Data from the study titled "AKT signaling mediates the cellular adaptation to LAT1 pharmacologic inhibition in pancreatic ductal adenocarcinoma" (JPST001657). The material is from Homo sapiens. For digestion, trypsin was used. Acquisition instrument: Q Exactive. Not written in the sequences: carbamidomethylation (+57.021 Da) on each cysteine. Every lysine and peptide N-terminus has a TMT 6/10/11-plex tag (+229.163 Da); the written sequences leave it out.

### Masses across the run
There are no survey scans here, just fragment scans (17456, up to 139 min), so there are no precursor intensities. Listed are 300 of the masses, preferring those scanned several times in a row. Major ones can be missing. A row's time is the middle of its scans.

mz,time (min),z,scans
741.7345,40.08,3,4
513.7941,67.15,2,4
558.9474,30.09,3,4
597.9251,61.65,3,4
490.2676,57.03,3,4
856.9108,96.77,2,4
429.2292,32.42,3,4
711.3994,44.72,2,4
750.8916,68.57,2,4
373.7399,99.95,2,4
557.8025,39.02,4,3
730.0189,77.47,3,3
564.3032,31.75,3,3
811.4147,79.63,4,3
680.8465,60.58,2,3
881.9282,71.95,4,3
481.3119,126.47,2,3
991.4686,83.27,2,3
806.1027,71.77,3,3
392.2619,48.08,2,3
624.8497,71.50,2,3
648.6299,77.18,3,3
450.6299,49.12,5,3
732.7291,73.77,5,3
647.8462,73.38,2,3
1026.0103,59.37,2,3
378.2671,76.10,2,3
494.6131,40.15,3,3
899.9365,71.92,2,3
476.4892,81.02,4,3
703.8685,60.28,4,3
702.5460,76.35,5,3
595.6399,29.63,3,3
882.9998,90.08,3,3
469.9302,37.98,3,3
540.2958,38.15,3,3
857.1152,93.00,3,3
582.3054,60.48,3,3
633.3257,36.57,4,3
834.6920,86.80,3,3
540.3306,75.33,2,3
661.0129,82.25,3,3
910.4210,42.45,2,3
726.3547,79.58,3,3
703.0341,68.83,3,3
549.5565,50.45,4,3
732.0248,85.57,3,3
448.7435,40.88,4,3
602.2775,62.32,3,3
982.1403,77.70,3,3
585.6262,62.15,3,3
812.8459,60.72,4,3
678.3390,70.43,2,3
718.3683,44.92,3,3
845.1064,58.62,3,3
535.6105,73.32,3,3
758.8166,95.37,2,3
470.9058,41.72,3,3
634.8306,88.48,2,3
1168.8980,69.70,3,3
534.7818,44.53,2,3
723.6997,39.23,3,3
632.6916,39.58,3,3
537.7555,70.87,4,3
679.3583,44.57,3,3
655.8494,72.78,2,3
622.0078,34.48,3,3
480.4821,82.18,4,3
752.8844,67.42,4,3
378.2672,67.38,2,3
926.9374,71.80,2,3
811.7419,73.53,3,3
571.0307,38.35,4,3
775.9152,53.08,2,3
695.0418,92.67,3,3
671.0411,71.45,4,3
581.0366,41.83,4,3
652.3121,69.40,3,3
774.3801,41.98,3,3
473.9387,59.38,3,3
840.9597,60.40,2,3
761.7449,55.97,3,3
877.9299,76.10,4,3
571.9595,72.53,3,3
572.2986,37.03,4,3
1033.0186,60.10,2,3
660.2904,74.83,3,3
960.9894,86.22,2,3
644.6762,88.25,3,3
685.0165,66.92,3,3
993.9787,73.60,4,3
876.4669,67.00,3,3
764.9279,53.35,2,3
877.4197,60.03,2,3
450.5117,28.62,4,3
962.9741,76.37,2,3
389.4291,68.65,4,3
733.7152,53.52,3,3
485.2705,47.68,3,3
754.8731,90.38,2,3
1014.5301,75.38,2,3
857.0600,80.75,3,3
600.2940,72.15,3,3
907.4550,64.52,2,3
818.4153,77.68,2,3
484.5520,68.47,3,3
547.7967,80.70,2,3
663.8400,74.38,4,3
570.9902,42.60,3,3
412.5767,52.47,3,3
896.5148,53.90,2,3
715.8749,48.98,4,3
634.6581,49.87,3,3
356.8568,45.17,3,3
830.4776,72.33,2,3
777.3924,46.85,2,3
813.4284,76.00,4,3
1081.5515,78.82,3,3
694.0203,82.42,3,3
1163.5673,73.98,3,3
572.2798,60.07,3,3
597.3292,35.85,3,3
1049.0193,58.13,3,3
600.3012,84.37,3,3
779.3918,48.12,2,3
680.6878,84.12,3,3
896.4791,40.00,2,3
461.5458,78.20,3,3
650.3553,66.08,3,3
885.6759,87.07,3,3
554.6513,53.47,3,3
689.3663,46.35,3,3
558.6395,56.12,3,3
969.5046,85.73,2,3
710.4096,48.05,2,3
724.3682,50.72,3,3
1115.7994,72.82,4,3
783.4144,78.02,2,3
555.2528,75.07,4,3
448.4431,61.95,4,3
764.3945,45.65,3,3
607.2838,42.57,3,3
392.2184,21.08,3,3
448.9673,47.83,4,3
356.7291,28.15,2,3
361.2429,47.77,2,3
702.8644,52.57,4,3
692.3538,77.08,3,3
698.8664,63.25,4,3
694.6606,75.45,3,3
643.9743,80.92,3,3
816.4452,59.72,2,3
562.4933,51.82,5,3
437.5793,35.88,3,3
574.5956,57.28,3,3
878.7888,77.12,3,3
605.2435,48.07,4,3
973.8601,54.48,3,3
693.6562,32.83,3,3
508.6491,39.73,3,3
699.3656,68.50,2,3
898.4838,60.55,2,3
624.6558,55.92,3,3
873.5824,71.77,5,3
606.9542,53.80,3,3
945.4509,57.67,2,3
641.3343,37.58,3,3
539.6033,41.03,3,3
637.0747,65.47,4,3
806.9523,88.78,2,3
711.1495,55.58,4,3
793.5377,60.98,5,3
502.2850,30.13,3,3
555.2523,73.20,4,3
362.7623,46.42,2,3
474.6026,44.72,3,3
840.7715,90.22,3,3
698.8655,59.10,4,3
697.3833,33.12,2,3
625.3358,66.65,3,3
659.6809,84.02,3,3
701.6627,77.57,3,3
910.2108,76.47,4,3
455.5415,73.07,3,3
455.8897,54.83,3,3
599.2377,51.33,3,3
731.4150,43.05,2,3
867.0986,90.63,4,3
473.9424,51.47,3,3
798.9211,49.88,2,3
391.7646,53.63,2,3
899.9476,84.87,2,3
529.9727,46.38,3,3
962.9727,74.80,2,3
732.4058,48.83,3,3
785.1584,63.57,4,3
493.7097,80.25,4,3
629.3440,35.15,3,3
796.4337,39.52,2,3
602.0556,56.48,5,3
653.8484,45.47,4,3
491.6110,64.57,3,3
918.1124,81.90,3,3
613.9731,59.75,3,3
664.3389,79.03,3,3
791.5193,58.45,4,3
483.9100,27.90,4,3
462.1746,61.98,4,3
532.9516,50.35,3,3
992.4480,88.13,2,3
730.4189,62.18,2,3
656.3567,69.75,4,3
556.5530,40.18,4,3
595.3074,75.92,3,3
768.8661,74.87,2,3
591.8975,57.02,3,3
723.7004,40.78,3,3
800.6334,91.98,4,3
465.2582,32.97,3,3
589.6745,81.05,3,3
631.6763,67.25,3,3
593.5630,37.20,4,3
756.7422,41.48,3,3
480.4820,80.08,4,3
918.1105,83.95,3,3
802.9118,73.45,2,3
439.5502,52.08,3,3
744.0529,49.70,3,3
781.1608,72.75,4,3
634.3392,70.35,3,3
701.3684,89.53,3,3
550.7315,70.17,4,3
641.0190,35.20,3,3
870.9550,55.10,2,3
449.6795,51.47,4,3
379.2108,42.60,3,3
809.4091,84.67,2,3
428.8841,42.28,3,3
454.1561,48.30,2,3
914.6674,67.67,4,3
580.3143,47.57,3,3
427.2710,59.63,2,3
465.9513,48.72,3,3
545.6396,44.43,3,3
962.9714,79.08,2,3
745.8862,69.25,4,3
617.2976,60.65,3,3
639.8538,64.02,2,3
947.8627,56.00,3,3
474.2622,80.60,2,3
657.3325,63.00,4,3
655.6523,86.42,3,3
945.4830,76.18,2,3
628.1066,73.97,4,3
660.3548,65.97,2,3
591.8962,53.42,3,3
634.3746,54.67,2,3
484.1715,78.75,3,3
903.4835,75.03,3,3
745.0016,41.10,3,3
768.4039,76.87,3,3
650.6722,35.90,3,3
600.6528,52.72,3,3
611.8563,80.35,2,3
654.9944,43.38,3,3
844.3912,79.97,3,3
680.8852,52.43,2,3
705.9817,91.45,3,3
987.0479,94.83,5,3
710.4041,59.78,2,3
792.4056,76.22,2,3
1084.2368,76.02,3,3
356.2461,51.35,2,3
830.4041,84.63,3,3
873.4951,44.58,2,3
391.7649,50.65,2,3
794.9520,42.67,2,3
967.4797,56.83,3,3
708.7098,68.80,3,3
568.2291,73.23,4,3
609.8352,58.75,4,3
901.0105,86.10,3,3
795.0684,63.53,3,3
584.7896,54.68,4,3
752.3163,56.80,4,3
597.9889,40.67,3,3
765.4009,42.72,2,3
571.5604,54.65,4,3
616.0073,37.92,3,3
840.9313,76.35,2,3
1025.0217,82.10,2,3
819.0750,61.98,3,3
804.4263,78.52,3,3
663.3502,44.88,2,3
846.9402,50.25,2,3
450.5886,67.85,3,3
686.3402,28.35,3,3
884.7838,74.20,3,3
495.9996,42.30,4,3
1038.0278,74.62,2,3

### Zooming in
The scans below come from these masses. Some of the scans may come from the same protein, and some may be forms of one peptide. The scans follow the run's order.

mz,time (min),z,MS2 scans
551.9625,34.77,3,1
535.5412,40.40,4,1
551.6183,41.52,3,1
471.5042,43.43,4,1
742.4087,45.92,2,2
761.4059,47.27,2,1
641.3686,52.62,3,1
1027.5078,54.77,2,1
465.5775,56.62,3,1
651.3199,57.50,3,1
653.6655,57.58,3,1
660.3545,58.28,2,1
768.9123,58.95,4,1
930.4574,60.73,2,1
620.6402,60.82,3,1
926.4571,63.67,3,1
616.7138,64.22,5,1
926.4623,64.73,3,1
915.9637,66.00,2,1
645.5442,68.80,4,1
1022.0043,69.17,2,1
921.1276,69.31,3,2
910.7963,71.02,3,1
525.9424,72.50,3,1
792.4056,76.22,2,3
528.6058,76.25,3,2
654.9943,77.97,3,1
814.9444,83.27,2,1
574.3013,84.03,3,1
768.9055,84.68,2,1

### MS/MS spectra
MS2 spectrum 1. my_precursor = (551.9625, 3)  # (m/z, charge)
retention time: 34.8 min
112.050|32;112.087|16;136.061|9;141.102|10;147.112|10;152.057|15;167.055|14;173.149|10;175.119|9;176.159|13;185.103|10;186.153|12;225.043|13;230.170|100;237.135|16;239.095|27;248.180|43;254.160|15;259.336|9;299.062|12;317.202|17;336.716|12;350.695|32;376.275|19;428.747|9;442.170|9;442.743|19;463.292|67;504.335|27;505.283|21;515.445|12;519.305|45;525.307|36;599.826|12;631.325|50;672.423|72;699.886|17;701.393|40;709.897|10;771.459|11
Possible sequences: {"STSGS(ph)PRPAGAK": 0.98}
Matched peaks: 230.17 whole tag; 672.42 y5+; 463.29 y7++; 631.33 b5-H3PO4+; 519.31 precursor-H3PO4+++; 504.34 y3+; 505.28 b3+; 376.28 y1+; 442.74 b7-H3PO4++; 317.20 b1+; 112.09 immonium R-NH3; 336.72 y5++

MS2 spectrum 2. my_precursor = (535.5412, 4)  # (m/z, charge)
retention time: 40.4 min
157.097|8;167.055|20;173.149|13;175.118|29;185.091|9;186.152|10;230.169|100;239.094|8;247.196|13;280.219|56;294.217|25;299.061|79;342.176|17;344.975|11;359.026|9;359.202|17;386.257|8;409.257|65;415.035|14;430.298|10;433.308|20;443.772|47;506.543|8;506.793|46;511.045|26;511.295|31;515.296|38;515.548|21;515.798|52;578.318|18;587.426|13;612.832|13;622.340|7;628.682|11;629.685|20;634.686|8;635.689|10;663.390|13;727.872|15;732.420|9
Possible sequences: {"KPSDGS(ph)PDTKPSR": 0.99}
Matched peaks: 230.17 whole tag; 409.26 y5++; 443.77 b4++; 506.79 b6-H3PO4++; 515.30 y7++; 511.30 precursor-H3PO4++++ 13C; 175.12 y1+; 511.05 precursor-H3PO4++++; 294.22 b1++; 578.32 y9-H3PO4++; 359.20 y3+; 342.18 y3-NH3+; 727.87 y12-H3PO4++; 612.83 b8-H3PO4++; 587.43 b1+; 386.26 b3++

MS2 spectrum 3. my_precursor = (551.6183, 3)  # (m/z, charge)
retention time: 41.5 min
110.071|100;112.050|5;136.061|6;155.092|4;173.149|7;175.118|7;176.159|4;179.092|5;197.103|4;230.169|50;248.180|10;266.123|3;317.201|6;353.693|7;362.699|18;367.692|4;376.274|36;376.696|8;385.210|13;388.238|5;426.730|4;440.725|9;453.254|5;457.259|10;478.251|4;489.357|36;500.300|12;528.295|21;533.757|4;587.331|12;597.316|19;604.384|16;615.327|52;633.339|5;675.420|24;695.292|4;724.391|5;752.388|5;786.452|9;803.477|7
Possible sequences: {"SAS(ph)ASHQADIK": 0.95}
Matched peaks: 110.07 immonium H; 615.33 b5-H3PO4+; 230.17 whole tag; 489.36 y2+; 376.27 y1+; 675.42 y4+; 528.30 b4-H3PO4+; 604.38 y3+; 457.26 b3-H3PO4+; 440.73 b7-H3PO4++; 786.45 y5-NH3+; 376.70 b6-H3PO4++; 803.48 y5+; 317.20 b1+; 752.39 b6-H3PO4+; 388.24 b2+; 533.76 b9-H3PO4++; 695.29 b5-H2O+; 266.12 int HQ

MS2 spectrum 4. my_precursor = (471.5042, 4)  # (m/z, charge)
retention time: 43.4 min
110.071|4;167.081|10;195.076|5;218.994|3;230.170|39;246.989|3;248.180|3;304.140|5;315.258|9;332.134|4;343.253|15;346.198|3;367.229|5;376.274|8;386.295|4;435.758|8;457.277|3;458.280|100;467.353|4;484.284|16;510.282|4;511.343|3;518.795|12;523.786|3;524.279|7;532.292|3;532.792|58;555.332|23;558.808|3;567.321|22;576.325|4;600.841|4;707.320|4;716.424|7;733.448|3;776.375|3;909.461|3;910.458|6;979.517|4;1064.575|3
Possible sequences: {"LDPPPS(ph)PHSNRK": 0.99}
Matched peaks: 458.28 b2+; 230.17 whole tag; 555.33 b3+; 567.32 y8-H3PO4++; 484.28 y6++; 343.25 b1+; 518.80 y7-H3PO4++; 315.26 a1+; 435.76 y5++; 376.27 y1+; 716.42 y4-NH3+; 367.23 y4++; 110.07 immonium H; 733.45 y4+

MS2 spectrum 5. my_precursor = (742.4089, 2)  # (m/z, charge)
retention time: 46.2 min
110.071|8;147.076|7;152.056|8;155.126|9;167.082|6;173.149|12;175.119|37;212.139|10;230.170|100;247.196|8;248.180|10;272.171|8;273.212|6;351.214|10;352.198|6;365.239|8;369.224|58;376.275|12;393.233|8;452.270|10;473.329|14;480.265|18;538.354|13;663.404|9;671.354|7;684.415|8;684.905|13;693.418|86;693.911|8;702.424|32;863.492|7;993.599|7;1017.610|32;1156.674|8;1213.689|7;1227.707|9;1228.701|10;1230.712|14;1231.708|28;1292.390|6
Possible sequences: {"YSPKT(ph)PPR": 0.99}
Matched peaks: 230.17 whole tag; 693.42 precursor-H3PO4++; 369.22 y3+; 175.12 y1+; 1017.61 b5-H3PO4+; 480.27 b2+; 452.27 a2+; 351.21 y3-H2O+; 393.23 b1+; 272.17 y2+; 365.24 a1+; 993.60 y7-H3PO4+; 352.20 y3-NH3+

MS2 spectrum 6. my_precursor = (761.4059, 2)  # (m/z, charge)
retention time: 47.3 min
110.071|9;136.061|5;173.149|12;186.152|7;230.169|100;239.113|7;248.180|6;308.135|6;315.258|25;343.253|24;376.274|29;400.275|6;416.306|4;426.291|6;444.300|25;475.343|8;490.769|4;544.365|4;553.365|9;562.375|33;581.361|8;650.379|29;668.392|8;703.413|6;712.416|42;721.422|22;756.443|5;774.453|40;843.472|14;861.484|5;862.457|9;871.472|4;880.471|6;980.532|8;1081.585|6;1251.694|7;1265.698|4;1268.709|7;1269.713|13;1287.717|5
Possible sequences: {"ITHS(ph)PDSVK": 0.95}
Matched peaks: 230.17 whole tag; 712.42 precursor-H3PO4++; 774.45 y5+; 562.38 y3+; 650.38 b4-H3PO4+; 376.27 y1+; 315.26 a1+; 444.30 b2+; 343.25 b1+; 843.47 y6-H3PO4+; 862.46 b6-H3PO4+; 553.37 a3+; 110.07 immonium H; 980.53 y7-H3PO4+; 581.36 b3+; 475.34 y2+; 239.11 int TH; 426.29 b2-H2O+; 1081.59 y8-H3PO4+; 756.44 y5-H2O+; 544.37 y3-H2O+; 490.77 y7-H3PO4++; 416.31 a2+

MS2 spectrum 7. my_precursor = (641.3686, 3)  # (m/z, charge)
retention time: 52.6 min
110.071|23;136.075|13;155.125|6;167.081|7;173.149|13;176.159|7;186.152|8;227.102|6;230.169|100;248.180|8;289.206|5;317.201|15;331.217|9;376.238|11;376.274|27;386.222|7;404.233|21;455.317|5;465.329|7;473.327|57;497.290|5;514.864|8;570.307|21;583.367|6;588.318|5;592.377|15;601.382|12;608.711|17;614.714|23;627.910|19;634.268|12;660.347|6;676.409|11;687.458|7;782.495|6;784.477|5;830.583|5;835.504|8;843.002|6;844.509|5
Possible sequences: {"SSPS(ph)PEVVKPK": 0.98}
Matched peaks: 230.17 whole tag; 473.33 y2+; 376.27 y1+; 570.31 b4-H3PO4+; 404.23 b2+; 627.91 y7++; 608.71 precursor-H3PO4+++; 317.20 b1+; 376.24 a2+; 514.86 y5++; 386.22 b2-H2O+; 465.33 y4++; 227.10 int PE; 782.50 int PEVVK; 289.21 a1+; 830.58 y3+; 455.32 y2-H2O+

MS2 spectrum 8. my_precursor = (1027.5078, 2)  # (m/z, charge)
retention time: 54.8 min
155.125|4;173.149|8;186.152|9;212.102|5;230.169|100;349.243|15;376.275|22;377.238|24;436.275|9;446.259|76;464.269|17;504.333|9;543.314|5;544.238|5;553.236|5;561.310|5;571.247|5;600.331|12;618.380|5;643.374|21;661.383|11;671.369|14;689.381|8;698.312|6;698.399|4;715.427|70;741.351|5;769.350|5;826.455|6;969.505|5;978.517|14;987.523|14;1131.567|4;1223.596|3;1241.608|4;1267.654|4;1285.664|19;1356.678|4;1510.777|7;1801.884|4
Possible sequences: {"FS(ph)PGAPGGSGSQPNQK": 0.99}
Matched peaks: 230.17 whole tag; 446.26 b2-H3PO4+; 715.43 y4+; 377.24 b1+; 376.28 y1+; 1285.66 y11+; 349.24 a1+; 671.37 b5-H3PO4+; 978.52 precursor-H3PO4++; 600.33 b4-H3PO4+; 504.33 y2+; 1510.78 y14+; 698.31 b4+; 826.46 y5-NH3+; 741.35 a5+; 618.38 y3+; 543.31 b3-H3PO4+; 544.24 b2+; 212.10 int PN; 769.35 b5+; 969.51 b9-H3PO4+; 1241.61 b12-H3PO4+; 698.40 y4-NH3+; 1267.65 y11-H2O+

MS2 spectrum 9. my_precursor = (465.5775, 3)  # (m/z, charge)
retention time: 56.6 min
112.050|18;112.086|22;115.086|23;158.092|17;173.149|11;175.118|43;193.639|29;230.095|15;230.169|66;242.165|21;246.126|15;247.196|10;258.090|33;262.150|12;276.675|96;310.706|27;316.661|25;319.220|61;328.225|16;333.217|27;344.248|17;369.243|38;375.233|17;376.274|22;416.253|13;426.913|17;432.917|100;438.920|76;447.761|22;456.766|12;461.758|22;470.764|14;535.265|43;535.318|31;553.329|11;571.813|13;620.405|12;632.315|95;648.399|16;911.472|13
Possible sequences: {"RPS(ph)LPCISR": 0.99}
Matched peaks: 432.92 precursor-H3PO4+++; 276.68 b3-H3PO4++; 632.32 y5+; 230.17 whole tag; 175.12 y1+; 535.27 y4+; 258.09 int PC; 193.64 b1++; 333.22 b4-H3PO4++; 316.66 y5++; 461.76 b6-H3PO4++; 112.09 immonium R-NH3; 242.17 b2++; 158.09 y1-NH3+; 375.23 y3+; 230.10 int PC-CO; 911.47 y8-H3PO4+; 262.15 y2+

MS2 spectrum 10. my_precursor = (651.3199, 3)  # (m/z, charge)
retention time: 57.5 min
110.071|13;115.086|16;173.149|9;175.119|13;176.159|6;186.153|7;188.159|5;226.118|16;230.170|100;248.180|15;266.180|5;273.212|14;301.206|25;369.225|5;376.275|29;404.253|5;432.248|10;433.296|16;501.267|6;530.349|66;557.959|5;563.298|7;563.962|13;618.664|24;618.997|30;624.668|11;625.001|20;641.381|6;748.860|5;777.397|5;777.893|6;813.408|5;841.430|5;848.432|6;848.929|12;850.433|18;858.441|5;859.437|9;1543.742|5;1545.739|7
Possible sequences: {"GPIM(ox)ALYS(ph)S(ph)PGPK": 0.20, "GPIM(ox)ALY(ph)SS(ph)PGPK": 0.15}
Matched peaks, taking the likeliest candidate: 230.17 whole tag; 530.35 y3+; 619.00 precursor-H3PO4+++ 13C; 376.28 y1+; 618.66 precursor-H3PO4+++

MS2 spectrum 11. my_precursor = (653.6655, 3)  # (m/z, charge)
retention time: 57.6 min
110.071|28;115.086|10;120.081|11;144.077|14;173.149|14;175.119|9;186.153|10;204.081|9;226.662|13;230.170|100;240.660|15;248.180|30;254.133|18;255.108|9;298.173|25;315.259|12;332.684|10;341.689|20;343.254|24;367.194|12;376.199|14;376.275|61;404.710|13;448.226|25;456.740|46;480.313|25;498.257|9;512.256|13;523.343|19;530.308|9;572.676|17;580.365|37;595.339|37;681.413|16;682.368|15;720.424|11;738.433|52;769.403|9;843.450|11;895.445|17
Possible sequences: {"LHDSS(ph)GSQVGTGFK selected as M+1": 0.65, "LHDSSGS(ph)QVGTGFK selected as M+1": 0.25, "LHDS(ph)SGSQVGTGFK selected as M+1": 0.05}
Matched peaks, taking the likeliest candidate: 230.17 whole tag; 376.28 y1+; 738.43 y5+; 580.37 y3+; 595.34 b3+; 110.07 immonium H; 448.23 b7-H3PO4++; 480.31 b2+; 298.17 b3++; 343.25 b1+; 341.69 b4++; 523.34 y2+; 895.45 b7-H3PO4+; 681.41 y4+; 682.37 b4+; 240.66 b2++; 376.20 b5-H3PO4++; 404.71 b6-H3PO4++; 512.26 b8-H3PO4++; 315.26 a1+; 720.42 y5-H2O+; 120.08 immonium F; 332.68 b4-H2O++

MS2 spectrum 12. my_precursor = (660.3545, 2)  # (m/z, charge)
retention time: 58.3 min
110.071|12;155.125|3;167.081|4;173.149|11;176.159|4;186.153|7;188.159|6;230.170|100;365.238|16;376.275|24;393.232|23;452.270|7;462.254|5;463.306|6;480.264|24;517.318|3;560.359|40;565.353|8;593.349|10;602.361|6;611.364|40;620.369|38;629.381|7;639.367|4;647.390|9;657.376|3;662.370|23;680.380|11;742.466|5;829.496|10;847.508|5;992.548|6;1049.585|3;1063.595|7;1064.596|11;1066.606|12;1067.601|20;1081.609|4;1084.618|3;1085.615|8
Possible sequences: {"YSLS(ph)PSK": 0.99}
Matched peaks: 230.17 whole tag; 560.36 y3+; 611.36 precursor-H3PO4++; 376.28 y1+; 480.26 b2+; 662.37 b4-H3PO4+; 393.23 b1+; 365.24 a1+; 593.35 b3+; 829.50 y6-H3PO4+; 565.35 a3+; 452.27 a2+; 629.38 y4-H3PO4+; 463.31 y2+; 742.47 y5-H3PO4+; 462.25 b2-H2O+

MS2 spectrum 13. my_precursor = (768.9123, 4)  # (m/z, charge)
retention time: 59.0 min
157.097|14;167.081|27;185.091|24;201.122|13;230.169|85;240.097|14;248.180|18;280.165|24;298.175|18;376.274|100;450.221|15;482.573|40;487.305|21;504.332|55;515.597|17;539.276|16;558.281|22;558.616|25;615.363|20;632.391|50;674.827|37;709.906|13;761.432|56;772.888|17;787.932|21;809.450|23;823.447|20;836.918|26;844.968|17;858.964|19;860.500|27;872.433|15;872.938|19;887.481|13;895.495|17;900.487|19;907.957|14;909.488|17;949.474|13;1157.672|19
Possible sequences: {"RNS(ph)VERPAEPVAGAATPSLVEQQK": 0.99}
Matched peaks: 376.27 y1+; 230.17 whole tag; 761.43 y4+; 504.33 y2+; 632.39 y3+; 482.57 b10+++; 674.83 b9++; 860.50 y5+; 167.08 int PS-H2O; 836.92 b13++; 558.62 b13+++ 13C; 185.09 int PS; 280.17 int PSL-H2O; 558.28 b13+++; 787.93 b13-H3PO4++; 823.45 b14-H3PO4++; 615.36 y3-NH3+; 872.94 b14++ 13C; 1157.67 y8+; 858.96 b15-H3PO4++; 298.18 int PSL; 772.89 b11++; 909.49 b16-H3PO4++; 515.60 b11+++; 539.28 b12+++; 450.22 b9+++; 872.43 b14++; 157.10 int PS-CO; 907.96 b15++; 201.12 int SL; 949.47 b16-H2O++

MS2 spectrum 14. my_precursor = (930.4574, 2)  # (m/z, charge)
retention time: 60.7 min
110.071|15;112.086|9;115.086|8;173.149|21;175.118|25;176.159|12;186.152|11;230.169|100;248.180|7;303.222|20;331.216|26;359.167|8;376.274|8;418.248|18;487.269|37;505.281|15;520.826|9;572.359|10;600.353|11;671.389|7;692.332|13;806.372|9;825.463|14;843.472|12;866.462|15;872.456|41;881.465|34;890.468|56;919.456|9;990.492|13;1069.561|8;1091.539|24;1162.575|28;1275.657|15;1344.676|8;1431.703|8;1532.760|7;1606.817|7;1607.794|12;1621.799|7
Possible sequences: {"TSS(ph)IATALNTSGAGGSR": 0.99}
Matched peaks: 230.17 whole tag; 487.27 b3-H3PO4+; 881.47 precursor-H3PO4++; 1162.58 y13+; 331.22 b1+; 175.12 y1+; 1091.54 y12+; 303.22 a1+; 418.25 b2+; 1275.66 y14+; 990.49 y11+; 692.33 y8+; 843.47 b7-H3PO4+; 600.35 b4-H3PO4+; 919.46 y10+; 112.09 immonium R-NH3; 806.37 y9+; 1344.68 y15-H3PO4+; 359.17 y4-NH3+; 1431.70 y16-H3PO4+; 671.39 b5-H3PO4+

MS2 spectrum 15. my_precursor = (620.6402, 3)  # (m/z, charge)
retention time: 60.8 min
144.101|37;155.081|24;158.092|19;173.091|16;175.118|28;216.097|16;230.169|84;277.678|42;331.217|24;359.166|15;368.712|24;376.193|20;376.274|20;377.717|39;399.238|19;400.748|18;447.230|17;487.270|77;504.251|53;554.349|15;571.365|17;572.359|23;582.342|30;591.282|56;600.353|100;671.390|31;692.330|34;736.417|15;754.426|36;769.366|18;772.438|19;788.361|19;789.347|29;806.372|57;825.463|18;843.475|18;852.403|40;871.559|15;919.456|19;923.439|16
The same neutral mass as scan 14, in a different charge state and at about the same time. Shared peaks include scan 14's b1+, y1+, y8+, y9+ and y10+.
Possible sequences: {"TSS(ph)IATALNTSGAGGSR": 0.55, "TS(ph)SIATALNTSGAGGSR": 0.40}
Matched peaks, taking the likeliest candidate: 600.35 b4-H3PO4+; 230.17 whole tag; 487.27 b3-H3PO4+; 806.37 y9+; 591.28 y7+; 504.25 y6+; 852.40 b6-H2O+; 692.33 y8+; 671.39 b5-H3PO4+; 789.35 y9-NH3+; 175.12 y1+; 331.22 b1+; 155.08 int AT-H2O; 376.19 y4+; 919.46 y10+; 788.36 y9-H2O+; 158.09 y1-NH3+; 772.44 b6-H3PO4+; 843.48 b7-H3PO4+; 769.37 b5+; 447.23 y5+; 173.09 int AT; 216.10 int NT; 923.44 b7-H2O+; 359.17 y4-NH3+

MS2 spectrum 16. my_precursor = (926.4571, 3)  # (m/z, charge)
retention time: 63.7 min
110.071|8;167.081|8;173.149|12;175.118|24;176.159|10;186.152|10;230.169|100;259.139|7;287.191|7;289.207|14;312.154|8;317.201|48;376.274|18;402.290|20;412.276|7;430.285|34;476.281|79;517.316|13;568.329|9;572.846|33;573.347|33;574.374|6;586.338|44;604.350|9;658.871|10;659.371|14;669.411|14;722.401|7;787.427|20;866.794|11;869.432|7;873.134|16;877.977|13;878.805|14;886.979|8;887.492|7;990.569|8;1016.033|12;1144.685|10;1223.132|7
Possible sequences: {"SISSPSVS(ph)SETM(ox)DKPVDLSTR": 0.30, "SISSPSVSS(ph)ETM(ox)DKPVDLSTR": 0.25, "SISSPSVSSET(ph)M(ox)DKPVDLSTR": 0.15, "SISSPS(ph)VSSETM(ox)DKPVDLSTR": 0.15}
Matched peaks, taking the likeliest candidate: 230.17 whole tag; 476.28 y4+; 317.20 b1+; 586.34 b4-H2O+; 430.29 b2+; 573.35 y8++ 13C; 572.85 y8++; 175.12 y1+; 402.29 a2+; 787.43 y7+; 289.21 a1+; 669.41 int DKPV; 517.32 b3+; 1144.69 y8+; 604.35 b4+; 312.15 int PVD; 412.28 b2-H2O+; 259.14 y2-NH3+

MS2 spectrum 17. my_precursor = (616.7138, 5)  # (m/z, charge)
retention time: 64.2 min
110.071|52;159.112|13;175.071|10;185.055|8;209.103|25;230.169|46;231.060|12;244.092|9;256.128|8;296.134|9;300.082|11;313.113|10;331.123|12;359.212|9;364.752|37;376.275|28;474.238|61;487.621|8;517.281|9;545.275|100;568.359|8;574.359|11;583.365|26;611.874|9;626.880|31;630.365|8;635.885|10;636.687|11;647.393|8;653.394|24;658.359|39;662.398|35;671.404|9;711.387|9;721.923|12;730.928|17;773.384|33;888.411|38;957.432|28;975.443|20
Possible sequences: {"EDALDDSVSSSSVHAS(ph)PLASSPVRK": 0.70, "EDALDDSVSSSSVHASPLASS(ph)PVRK": 0.20, "EDALDDSVSSSSVHASPLAS(ph)SPVRK": 0.05}
Matched peaks, taking the likeliest candidate: 545.28 b3+; 474.24 b2+; 110.07 immonium H; 230.17 whole tag; 658.36 b4+; 888.41 b6+; 364.75 y4++; 662.40 y11-H3PO4++; 773.38 b5+; 626.88 y10-H3PO4++; 957.43 b7-H2O+; 376.28 y1+; 583.37 y9-H2O++; 209.10 int HA; 975.44 b7+; 730.93 y12-H3PO4++; 231.06 int DD; 175.07 int SS; 517.28 a3+; 359.21 b1+; 711.39 y11++; 630.37 a4+

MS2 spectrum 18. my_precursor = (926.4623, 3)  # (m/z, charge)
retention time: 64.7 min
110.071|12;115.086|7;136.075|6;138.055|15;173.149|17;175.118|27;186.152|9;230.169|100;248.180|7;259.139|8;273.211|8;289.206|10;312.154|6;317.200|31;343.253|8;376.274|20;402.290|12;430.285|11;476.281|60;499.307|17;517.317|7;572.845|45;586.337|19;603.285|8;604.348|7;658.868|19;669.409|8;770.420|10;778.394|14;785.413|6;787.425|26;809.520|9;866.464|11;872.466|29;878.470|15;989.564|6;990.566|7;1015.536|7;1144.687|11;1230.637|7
Possible sequences: {"SISSPS(ph)VSSETM(ox)DKPVDLSTR": 0.45, "SISSPSVS(ph)SETM(ox)DKPVDLSTR": 0.15, "SISSPSVSS(ph)ETM(ox)DKPVDLSTR": 0.10, "SISS(ph)PSVSSETM(ox)DKPVDLSTR": 0.10}
Matched peaks, taking the likeliest candidate: 230.17 whole tag; 476.28 y4+; 572.85 y8++; 317.20 b1+; 175.12 y1+; 787.43 y7+; 586.34 b4-H2O+; 499.31 b3-H2O+; 402.29 a2+; 430.29 b2+; 1144.69 y8+; 770.42 b6-H3PO4+; 289.21 a1+; 259.14 y2-NH3+; 669.41 int DKPV; 517.32 b3+; 604.35 b4+; 312.15 int PVD

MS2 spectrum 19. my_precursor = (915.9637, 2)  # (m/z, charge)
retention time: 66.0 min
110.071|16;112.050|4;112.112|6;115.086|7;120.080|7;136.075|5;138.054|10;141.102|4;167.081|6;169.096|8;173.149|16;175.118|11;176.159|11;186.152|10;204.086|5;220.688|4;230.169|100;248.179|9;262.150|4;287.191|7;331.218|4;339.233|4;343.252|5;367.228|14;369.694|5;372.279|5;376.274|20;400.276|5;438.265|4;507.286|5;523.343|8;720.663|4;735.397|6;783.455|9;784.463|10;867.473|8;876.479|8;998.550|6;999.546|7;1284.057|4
Possible sequences: {"HAS(ph)LDGASPYFK": 0.98}
Matched peaks: 230.17 whole tag; 376.27 y1+; 110.07 immonium H; 367.23 b1+; 783.46 y4+; 523.34 y2+; 120.08 immonium F; 999.55 y7+ 13C; 735.40 b5-H3PO4+; 998.55 y7+; 507.29 b3-H3PO4+; 136.08 immonium Y; 438.27 b2+; 339.23 a1+

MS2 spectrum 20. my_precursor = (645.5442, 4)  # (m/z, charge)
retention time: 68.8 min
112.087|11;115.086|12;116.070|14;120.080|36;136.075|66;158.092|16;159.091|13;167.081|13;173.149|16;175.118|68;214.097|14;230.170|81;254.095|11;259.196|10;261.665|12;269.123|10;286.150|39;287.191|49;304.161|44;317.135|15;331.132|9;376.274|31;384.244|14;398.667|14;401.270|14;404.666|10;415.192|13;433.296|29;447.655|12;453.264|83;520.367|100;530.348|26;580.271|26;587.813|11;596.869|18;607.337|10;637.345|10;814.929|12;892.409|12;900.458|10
Possible sequences: {"GPS(ph)PSY(ph)LGGPRGVAPSQFEER selected as M+2": 0.75, "GPS(ph)PS(ph)YLGGPRGVAPSQFEER selected as M+2": 0.10}
Matched peaks, taking the likeliest candidate: 453.26 b3-H3PO4+; 230.17 whole tag; 175.12 y1+; 136.08 immonium Y; 287.19 b1+; 304.16 y2+; 286.15 y2-H2O+; 120.08 immonium F; 580.27 y4+; 158.09 y1-NH3+; 384.24 b2+; 415.19 y3-H2O+; 892.41 y7+; 112.09 immonium R-NH3; 637.35 b5-H3PO4+; 259.20 a1+

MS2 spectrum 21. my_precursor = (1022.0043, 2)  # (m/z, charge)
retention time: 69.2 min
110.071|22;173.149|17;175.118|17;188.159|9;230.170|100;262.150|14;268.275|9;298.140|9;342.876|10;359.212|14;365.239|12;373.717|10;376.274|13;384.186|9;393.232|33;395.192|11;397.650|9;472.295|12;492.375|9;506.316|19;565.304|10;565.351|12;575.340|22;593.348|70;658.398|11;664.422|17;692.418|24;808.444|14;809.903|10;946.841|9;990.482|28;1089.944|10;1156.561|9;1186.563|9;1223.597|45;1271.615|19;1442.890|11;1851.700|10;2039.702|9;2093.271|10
Possible sequences: {"YLSVPPS(ph)PNISTSESR": 0.98}
Matched peaks: 230.17 whole tag; 593.35 b3+; 393.23 b1+; 990.48 y9+; 692.42 b4+; 575.34 b3-H2O+; 506.32 b2+; 175.12 y1+; 664.42 a4+; 262.15 y2+; 365.24 a1+; 565.35 a3+; 1156.56 y11-H3PO4+

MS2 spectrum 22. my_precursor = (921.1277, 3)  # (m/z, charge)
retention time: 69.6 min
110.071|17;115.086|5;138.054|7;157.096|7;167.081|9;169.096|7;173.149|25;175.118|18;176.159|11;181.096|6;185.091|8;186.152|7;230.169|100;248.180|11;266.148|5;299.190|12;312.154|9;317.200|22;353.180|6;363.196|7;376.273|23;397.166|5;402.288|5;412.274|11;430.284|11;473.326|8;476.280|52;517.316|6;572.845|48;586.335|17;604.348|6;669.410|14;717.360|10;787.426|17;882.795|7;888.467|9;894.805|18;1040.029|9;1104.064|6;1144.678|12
Possible sequences: {"SISSPS(ph)VSSETMDKPVDLSTR": 0.40, "SISS(ph)PSVSSETMDKPVDLSTR": 0.15, "SISSPSVS(ph)SETMDKPVDLSTR": 0.15, "SISSPSVSS(ph)ETMDKPVDLSTR": 0.10}
Matched peaks, taking the likeliest candidate: 230.17 whole tag; 476.28 y4+; 572.85 y8++; 317.20 b1+; 175.12 y1+; 586.34 b4-H2O+; 787.43 y7+; 669.41 int DKPV; 1144.68 y8+; 412.27 b2-H2O+; 430.28 b2+; 167.08 int SP-H2O; 888.47 precursor-H3PO4+++; 312.15 int PVD; 185.09 int SP; 157.10 int SP-CO; 363.20 y3+; 604.35 b4+; 517.32 b3+; 402.29 a2+

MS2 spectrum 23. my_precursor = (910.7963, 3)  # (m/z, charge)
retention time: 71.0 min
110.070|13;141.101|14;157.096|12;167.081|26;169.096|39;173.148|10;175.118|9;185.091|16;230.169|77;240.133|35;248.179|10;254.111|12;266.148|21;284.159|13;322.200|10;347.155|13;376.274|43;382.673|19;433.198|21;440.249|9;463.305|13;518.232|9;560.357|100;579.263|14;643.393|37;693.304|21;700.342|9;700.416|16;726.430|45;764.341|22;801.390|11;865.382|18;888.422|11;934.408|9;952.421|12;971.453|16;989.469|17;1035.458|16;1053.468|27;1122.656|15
Possible sequences: {"DSM(ox)NATSTPAALSPSVLTT(ph)PSK": 0.90}
Matched peaks: 560.36 y3+; 230.17 whole tag; 376.27 y1+; 643.39 y4-H3PO4+; 240.13 int PAA; 1053.47 b8+; 764.34 b5+; 266.15 int PSV-H2O; 693.30 b4+; 865.38 b6+; 989.47 b8-CH4SO+; 1035.46 b8-H2O+; 579.26 b3+; 284.16 int PSV; 463.31 y2+; 952.42 b7+; 888.42 b7-CH4SO+; 801.39 b6-CH4SO+; 322.20 y4-H3PO4++; 700.34 b5-CH4SO+; 934.41 b7-H2O+; 440.25 int PAALS

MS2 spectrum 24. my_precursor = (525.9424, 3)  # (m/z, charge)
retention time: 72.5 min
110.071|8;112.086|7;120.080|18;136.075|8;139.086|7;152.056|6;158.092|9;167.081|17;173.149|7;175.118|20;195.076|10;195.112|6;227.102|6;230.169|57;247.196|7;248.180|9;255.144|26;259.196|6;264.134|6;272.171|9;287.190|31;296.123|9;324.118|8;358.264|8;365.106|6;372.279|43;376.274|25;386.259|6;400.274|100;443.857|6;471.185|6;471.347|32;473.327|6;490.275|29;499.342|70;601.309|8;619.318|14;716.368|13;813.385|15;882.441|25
Possible sequences: {"GLVPPS(ph)PEFAPR": 0.99}
Matched peaks: 400.27 b2+; 499.34 b3+; 230.17 whole tag; 372.28 a2+; 471.35 a3+; 287.19 b1+; 490.28 y4+; 255.14 y2-NH3+; 882.44 y8-H3PO4+; 175.12 y1+; 120.08 immonium F; 619.32 y5+; 716.37 y6+; 158.09 y1-NH3+; 272.17 y2+; 601.31 y5-H2O+; 112.09 immonium R-NH3; 195.11 int PP; 259.20 a1+; 227.10 int PE

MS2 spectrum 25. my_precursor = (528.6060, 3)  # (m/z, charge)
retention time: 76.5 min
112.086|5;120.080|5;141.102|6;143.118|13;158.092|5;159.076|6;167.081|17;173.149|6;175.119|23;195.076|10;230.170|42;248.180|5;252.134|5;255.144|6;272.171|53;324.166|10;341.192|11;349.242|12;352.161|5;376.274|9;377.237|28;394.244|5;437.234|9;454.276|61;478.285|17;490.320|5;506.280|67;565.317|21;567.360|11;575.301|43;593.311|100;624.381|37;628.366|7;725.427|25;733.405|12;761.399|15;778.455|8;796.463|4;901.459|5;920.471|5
Possible sequences: {"FESPATGILS(ph)PR": 0.99}
Matched peaks: 593.31 b3+; 506.28 b2+; 454.28 y4-H3PO4+; 272.17 y2+; 575.30 b3-H2O+; 230.17 whole tag; 624.38 y6-H3PO4+; 377.24 b1+; 725.43 y7-H3PO4+; 175.12 y1+; 565.32 a3+; 478.29 a2+; 761.40 b5+; 733.41 a5+; 349.24 a1+; 567.36 y5-H3PO4+; 341.19 y3-H3PO4+; 324.17 y5-H2O++; 255.14 y2-NH3+; 159.08 int TG; 158.09 y1-NH3+; 112.09 immonium R-NH3; 120.08 immonium F; 901.46 b7-H2O+; 796.46 y8-H3PO4+

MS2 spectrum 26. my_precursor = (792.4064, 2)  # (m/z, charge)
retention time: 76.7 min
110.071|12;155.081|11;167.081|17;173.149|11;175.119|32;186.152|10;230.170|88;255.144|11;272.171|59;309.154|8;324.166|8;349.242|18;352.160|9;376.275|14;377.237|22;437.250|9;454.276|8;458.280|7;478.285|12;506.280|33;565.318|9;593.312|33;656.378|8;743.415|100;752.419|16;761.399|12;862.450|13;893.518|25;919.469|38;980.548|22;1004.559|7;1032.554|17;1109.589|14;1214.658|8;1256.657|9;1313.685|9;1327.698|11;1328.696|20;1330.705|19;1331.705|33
Same neutral mass as scan 25, in a different charge state and at about the same time. The peaks in common include scan 25's b1+, b2+, b3+, b5+, y1+ and y2+.
Possible sequences: {"FESPATGILS(ph)PR": 0.99}
Matched peaks: 743.42 precursor-H3PO4++; 230.17 whole tag; 272.17 y2+; 919.47 b7+; 506.28 b2+; 593.31 b3+; 175.12 y1+; 893.52 y9-H3PO4+; 377.24 b1+; 980.55 y10-H3PO4+; 349.24 a1+; 1032.55 b8+; 1109.59 y11-H3PO4+; 862.45 b6+; 478.29 a2+; 761.40 b5+; 255.14 y2-NH3+; 565.32 a3+; 1214.66 b10-H3PO4+; 454.28 y4-H3PO4+; 1004.56 a8+

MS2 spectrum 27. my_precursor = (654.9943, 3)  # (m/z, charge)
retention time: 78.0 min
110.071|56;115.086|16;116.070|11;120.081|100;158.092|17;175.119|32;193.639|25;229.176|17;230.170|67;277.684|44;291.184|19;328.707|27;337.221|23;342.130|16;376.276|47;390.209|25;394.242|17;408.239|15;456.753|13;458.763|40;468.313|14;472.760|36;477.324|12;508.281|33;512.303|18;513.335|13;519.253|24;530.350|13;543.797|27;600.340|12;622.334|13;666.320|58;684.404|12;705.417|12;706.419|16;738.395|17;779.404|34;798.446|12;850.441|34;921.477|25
Possible sequences: {"RVS(ph)FNEAALFEQSR": 0.99}
Matched peaks: 120.08 immonium F; 230.17 whole tag; 666.32 y5+; 277.68 b3-H3PO4++; 472.76 b6-H3PO4++; 779.40 y6+; 850.44 y7+; 508.28 b7-H3PO4++; 175.12 y1+; 543.80 b8-H3PO4++; 921.48 y8+; 193.64 b1++; 390.21 y3+; 519.25 y4+; 158.09 y1-NH3+; 738.40 b11-H3PO4++; 408.24 b5-H3PO4++; 468.31 b2-NH3+; 622.33 precursor-H3PO4+++; 600.34 b9-H3PO4++

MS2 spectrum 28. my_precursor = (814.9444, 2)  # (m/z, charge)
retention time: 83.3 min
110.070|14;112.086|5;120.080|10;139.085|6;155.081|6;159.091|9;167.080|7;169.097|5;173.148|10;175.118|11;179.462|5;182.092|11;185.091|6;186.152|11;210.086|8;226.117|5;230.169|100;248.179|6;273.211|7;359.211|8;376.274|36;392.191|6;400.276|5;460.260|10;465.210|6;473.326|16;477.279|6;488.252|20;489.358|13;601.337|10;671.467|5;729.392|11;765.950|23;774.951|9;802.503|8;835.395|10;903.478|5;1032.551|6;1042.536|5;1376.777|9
Possible sequences: {"EELQMS(ph)LLK": 0.90}
Matched peaks: 230.17 whole tag; 376.27 y1+; 765.95 precursor-H3PO4++; 488.25 b2+; 489.36 y2+; 729.39 b4+; 601.34 b3+; 460.26 a2+; 359.21 b1+; 802.50 y5-H3PO4+; 1042.54 b7-H3PO4+; 671.47 y4-H3PO4+

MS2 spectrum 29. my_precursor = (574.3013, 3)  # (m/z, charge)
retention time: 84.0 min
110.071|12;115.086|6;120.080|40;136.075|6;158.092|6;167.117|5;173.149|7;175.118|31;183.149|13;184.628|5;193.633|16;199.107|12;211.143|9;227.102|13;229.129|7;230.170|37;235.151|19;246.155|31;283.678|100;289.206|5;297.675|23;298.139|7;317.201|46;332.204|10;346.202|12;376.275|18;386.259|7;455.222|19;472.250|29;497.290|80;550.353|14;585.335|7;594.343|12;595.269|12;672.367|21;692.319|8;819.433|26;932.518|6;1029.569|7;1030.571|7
Possible sequences: {"SPT(ph)PPLFSLPEAR": 0.95}
Matched peaks: 497.29 b3-H3PO4+; 317.20 b1+; 120.08 immonium F; 230.17 whole tag; 175.12 y1+; 246.16 y2+; 472.25 y4+; 819.43 y7+; 672.37 y6+; 455.22 y4-NH3+; 183.15 int PL-CO; 227.10 int PE; 594.34 b4-H3PO4+; 595.27 b3+; 199.11 int PE-CO; 211.14 int PL; 692.32 b4+; 298.14 int PEA; 1030.57 y9+ 13C; 1029.57 y9+; 386.26 a2+; 229.13 y2-NH3+; 585.34 y5+; 158.09 y1-NH3+; 932.52 y8+; 289.21 a1+

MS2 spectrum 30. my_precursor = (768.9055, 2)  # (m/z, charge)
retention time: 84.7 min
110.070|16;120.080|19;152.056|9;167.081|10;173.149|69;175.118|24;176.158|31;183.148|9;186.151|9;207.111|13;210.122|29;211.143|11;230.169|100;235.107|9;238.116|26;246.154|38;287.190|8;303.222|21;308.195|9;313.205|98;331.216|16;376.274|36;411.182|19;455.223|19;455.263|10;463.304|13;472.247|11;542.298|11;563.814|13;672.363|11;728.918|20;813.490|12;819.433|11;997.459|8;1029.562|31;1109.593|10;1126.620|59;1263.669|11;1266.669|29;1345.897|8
Compared with scan 29, this peptide measures about 184.09 Da lighter. The peaks in common include scan 29's y1+, y2+, y4+, y6+, y7+ and y9+. Shifted by that mass: that scan's b3+ to 411.18 (b1+ here).
Possible sequences: {"T(ph)PPLFSLPEAR": 0.99}
Matched peaks: 230.17 whole tag; 1126.62 y10+; 246.15 y2+; 1029.56 y9+; 175.12 y1+; 120.08 immonium F; 455.22 y4-NH3+; 411.18 b1+; 563.81 y10++; 472.25 y4+; 819.43 y7+; 672.36 y6+; 1109.59 y10-NH3+; 455.26 int PPLF; 308.20 int PPL

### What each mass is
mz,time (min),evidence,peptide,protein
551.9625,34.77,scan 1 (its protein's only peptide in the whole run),STSGS(ph)PRPAGAK,SAP130 (rests on one peptide)
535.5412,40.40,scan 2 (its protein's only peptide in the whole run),KPSDGS(ph)PDTKPSR,PRCC (rests on one peptide)
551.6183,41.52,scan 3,SAS(ph)ASHQADIK,LBR
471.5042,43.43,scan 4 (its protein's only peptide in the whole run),LDPPPS(ph)PHSNRK,AGAP3 (rests on one peptide)
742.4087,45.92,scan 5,YSPKT(ph)PPR,RANBP2 (or a close relative)
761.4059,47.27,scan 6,ITHS(ph)PDSVK,JMJD1C
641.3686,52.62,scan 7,SSPS(ph)PEVVKPK,JMJD1C
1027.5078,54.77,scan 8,FS(ph)PGAPGGSGSQPNQK,ZYX
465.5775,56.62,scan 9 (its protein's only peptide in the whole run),RPS(ph)LPCISR,PDE3B (rests on one peptide)
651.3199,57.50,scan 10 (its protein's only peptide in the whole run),GPIM(ox)ALYS(ph)S(ph)PGPK (only a guess),"CIMAP1A, if the peptide is right (rests on one peptide)"
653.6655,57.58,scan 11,LHDSS(ph)GSQVGTGFK selected as M+1 (site uncertain),RANBP2
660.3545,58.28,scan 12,YSLS(ph)PSK,RANBP2 (or a close relative)
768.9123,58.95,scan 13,RNS(ph)VERPAEPVAGAATPSLVEQQK,DIDO1
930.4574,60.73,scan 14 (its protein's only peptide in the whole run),TSS(ph)IATALNTSGAGGSR,MINK1 (rests on one peptide)
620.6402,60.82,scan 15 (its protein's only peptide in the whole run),TSS(ph)IATALNTSGAGGSR (site uncertain),MINK1 (rests on one peptide)
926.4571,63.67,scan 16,SISSPSVS(ph)SETM(ox)DKPVDLSTR (site uncertain),RANBP2
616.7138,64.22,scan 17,EDALDDSVSSSSVHAS(ph)PLASSPVRK (site uncertain),RANBP2 (or a close relative)
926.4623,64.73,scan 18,SISSPS(ph)VSSETM(ox)DKPVDLSTR (site uncertain),RANBP2
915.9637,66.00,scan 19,HAS(ph)LDGASPYFK,CBARP
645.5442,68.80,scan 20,GPS(ph)PSY(ph)LGGPRGVAPSQFEER selected as M+2 (site uncertain),DIDO1
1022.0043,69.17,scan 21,YLSVPPS(ph)PNISTSESR,DIDO1
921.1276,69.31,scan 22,SISSPS(ph)VSSETMDKPVDLSTR (only a guess),"RANBP2, if the peptide is right"
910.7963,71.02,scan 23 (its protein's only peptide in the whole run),DSM(ox)NATSTPAALSPSVLTT(ph)PSK,HIRA (rests on one peptide)
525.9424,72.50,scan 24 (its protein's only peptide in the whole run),GLVPPS(ph)PEFAPR,ZNF768 (rests on one peptide)
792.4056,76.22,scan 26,FESPATGILS(ph)PR,RANBP2
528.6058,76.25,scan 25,FESPATGILS(ph)PR,RANBP2
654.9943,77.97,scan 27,RVS(ph)FNEAALFEQSR,CBARP
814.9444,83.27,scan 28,EELQMS(ph)LLK,TRIP11
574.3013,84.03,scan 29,SPT(ph)PPLFSLPEAR,THOC1
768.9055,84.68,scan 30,T(ph)PPLFSLPEAR,THOC1

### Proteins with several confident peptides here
- Scans 5, 11, 12, 16, 17, 18, 25 and 26: 6 peptides of E3 SUMO-protein ligase RanBP2 (RANBP2, P49792). These scans cover residues 785-791, 795-802, 946-957, 1829-1842, 2231-2255 and 2802-2822 of its 3224 residues. 3 of the peptides could also come from a close relative. Scan 22 may belong here too.
- Scans 6 and 7: 2 peptides of Probable JmjC domain-containing histone demethylation protein 2C (JMJD1C, Q15652). These scans cover residues 638-657 of its 2540 residues.
- Scans 13, 20 and 21: 3 peptides of Death-inducer obliterator 1 (DIDO1, Q9BTC0). These scans cover residues 1024-1039, 1454-1477 and 1825-1845 of its 2240 residues.
- Scans 19 and 27: 2 peptides of Voltage-dependent calcium channel beta subunit-associated regulatory protein (CBARP, Q8N350). These scans cover residues 131-144 and 297-308 of its 705 residues.
- Scans 29 and 30: 2 peptides of THO complex subunit 1 (THOC1, Q96FV9). These scans cover residues 2-14 of its 657 residues.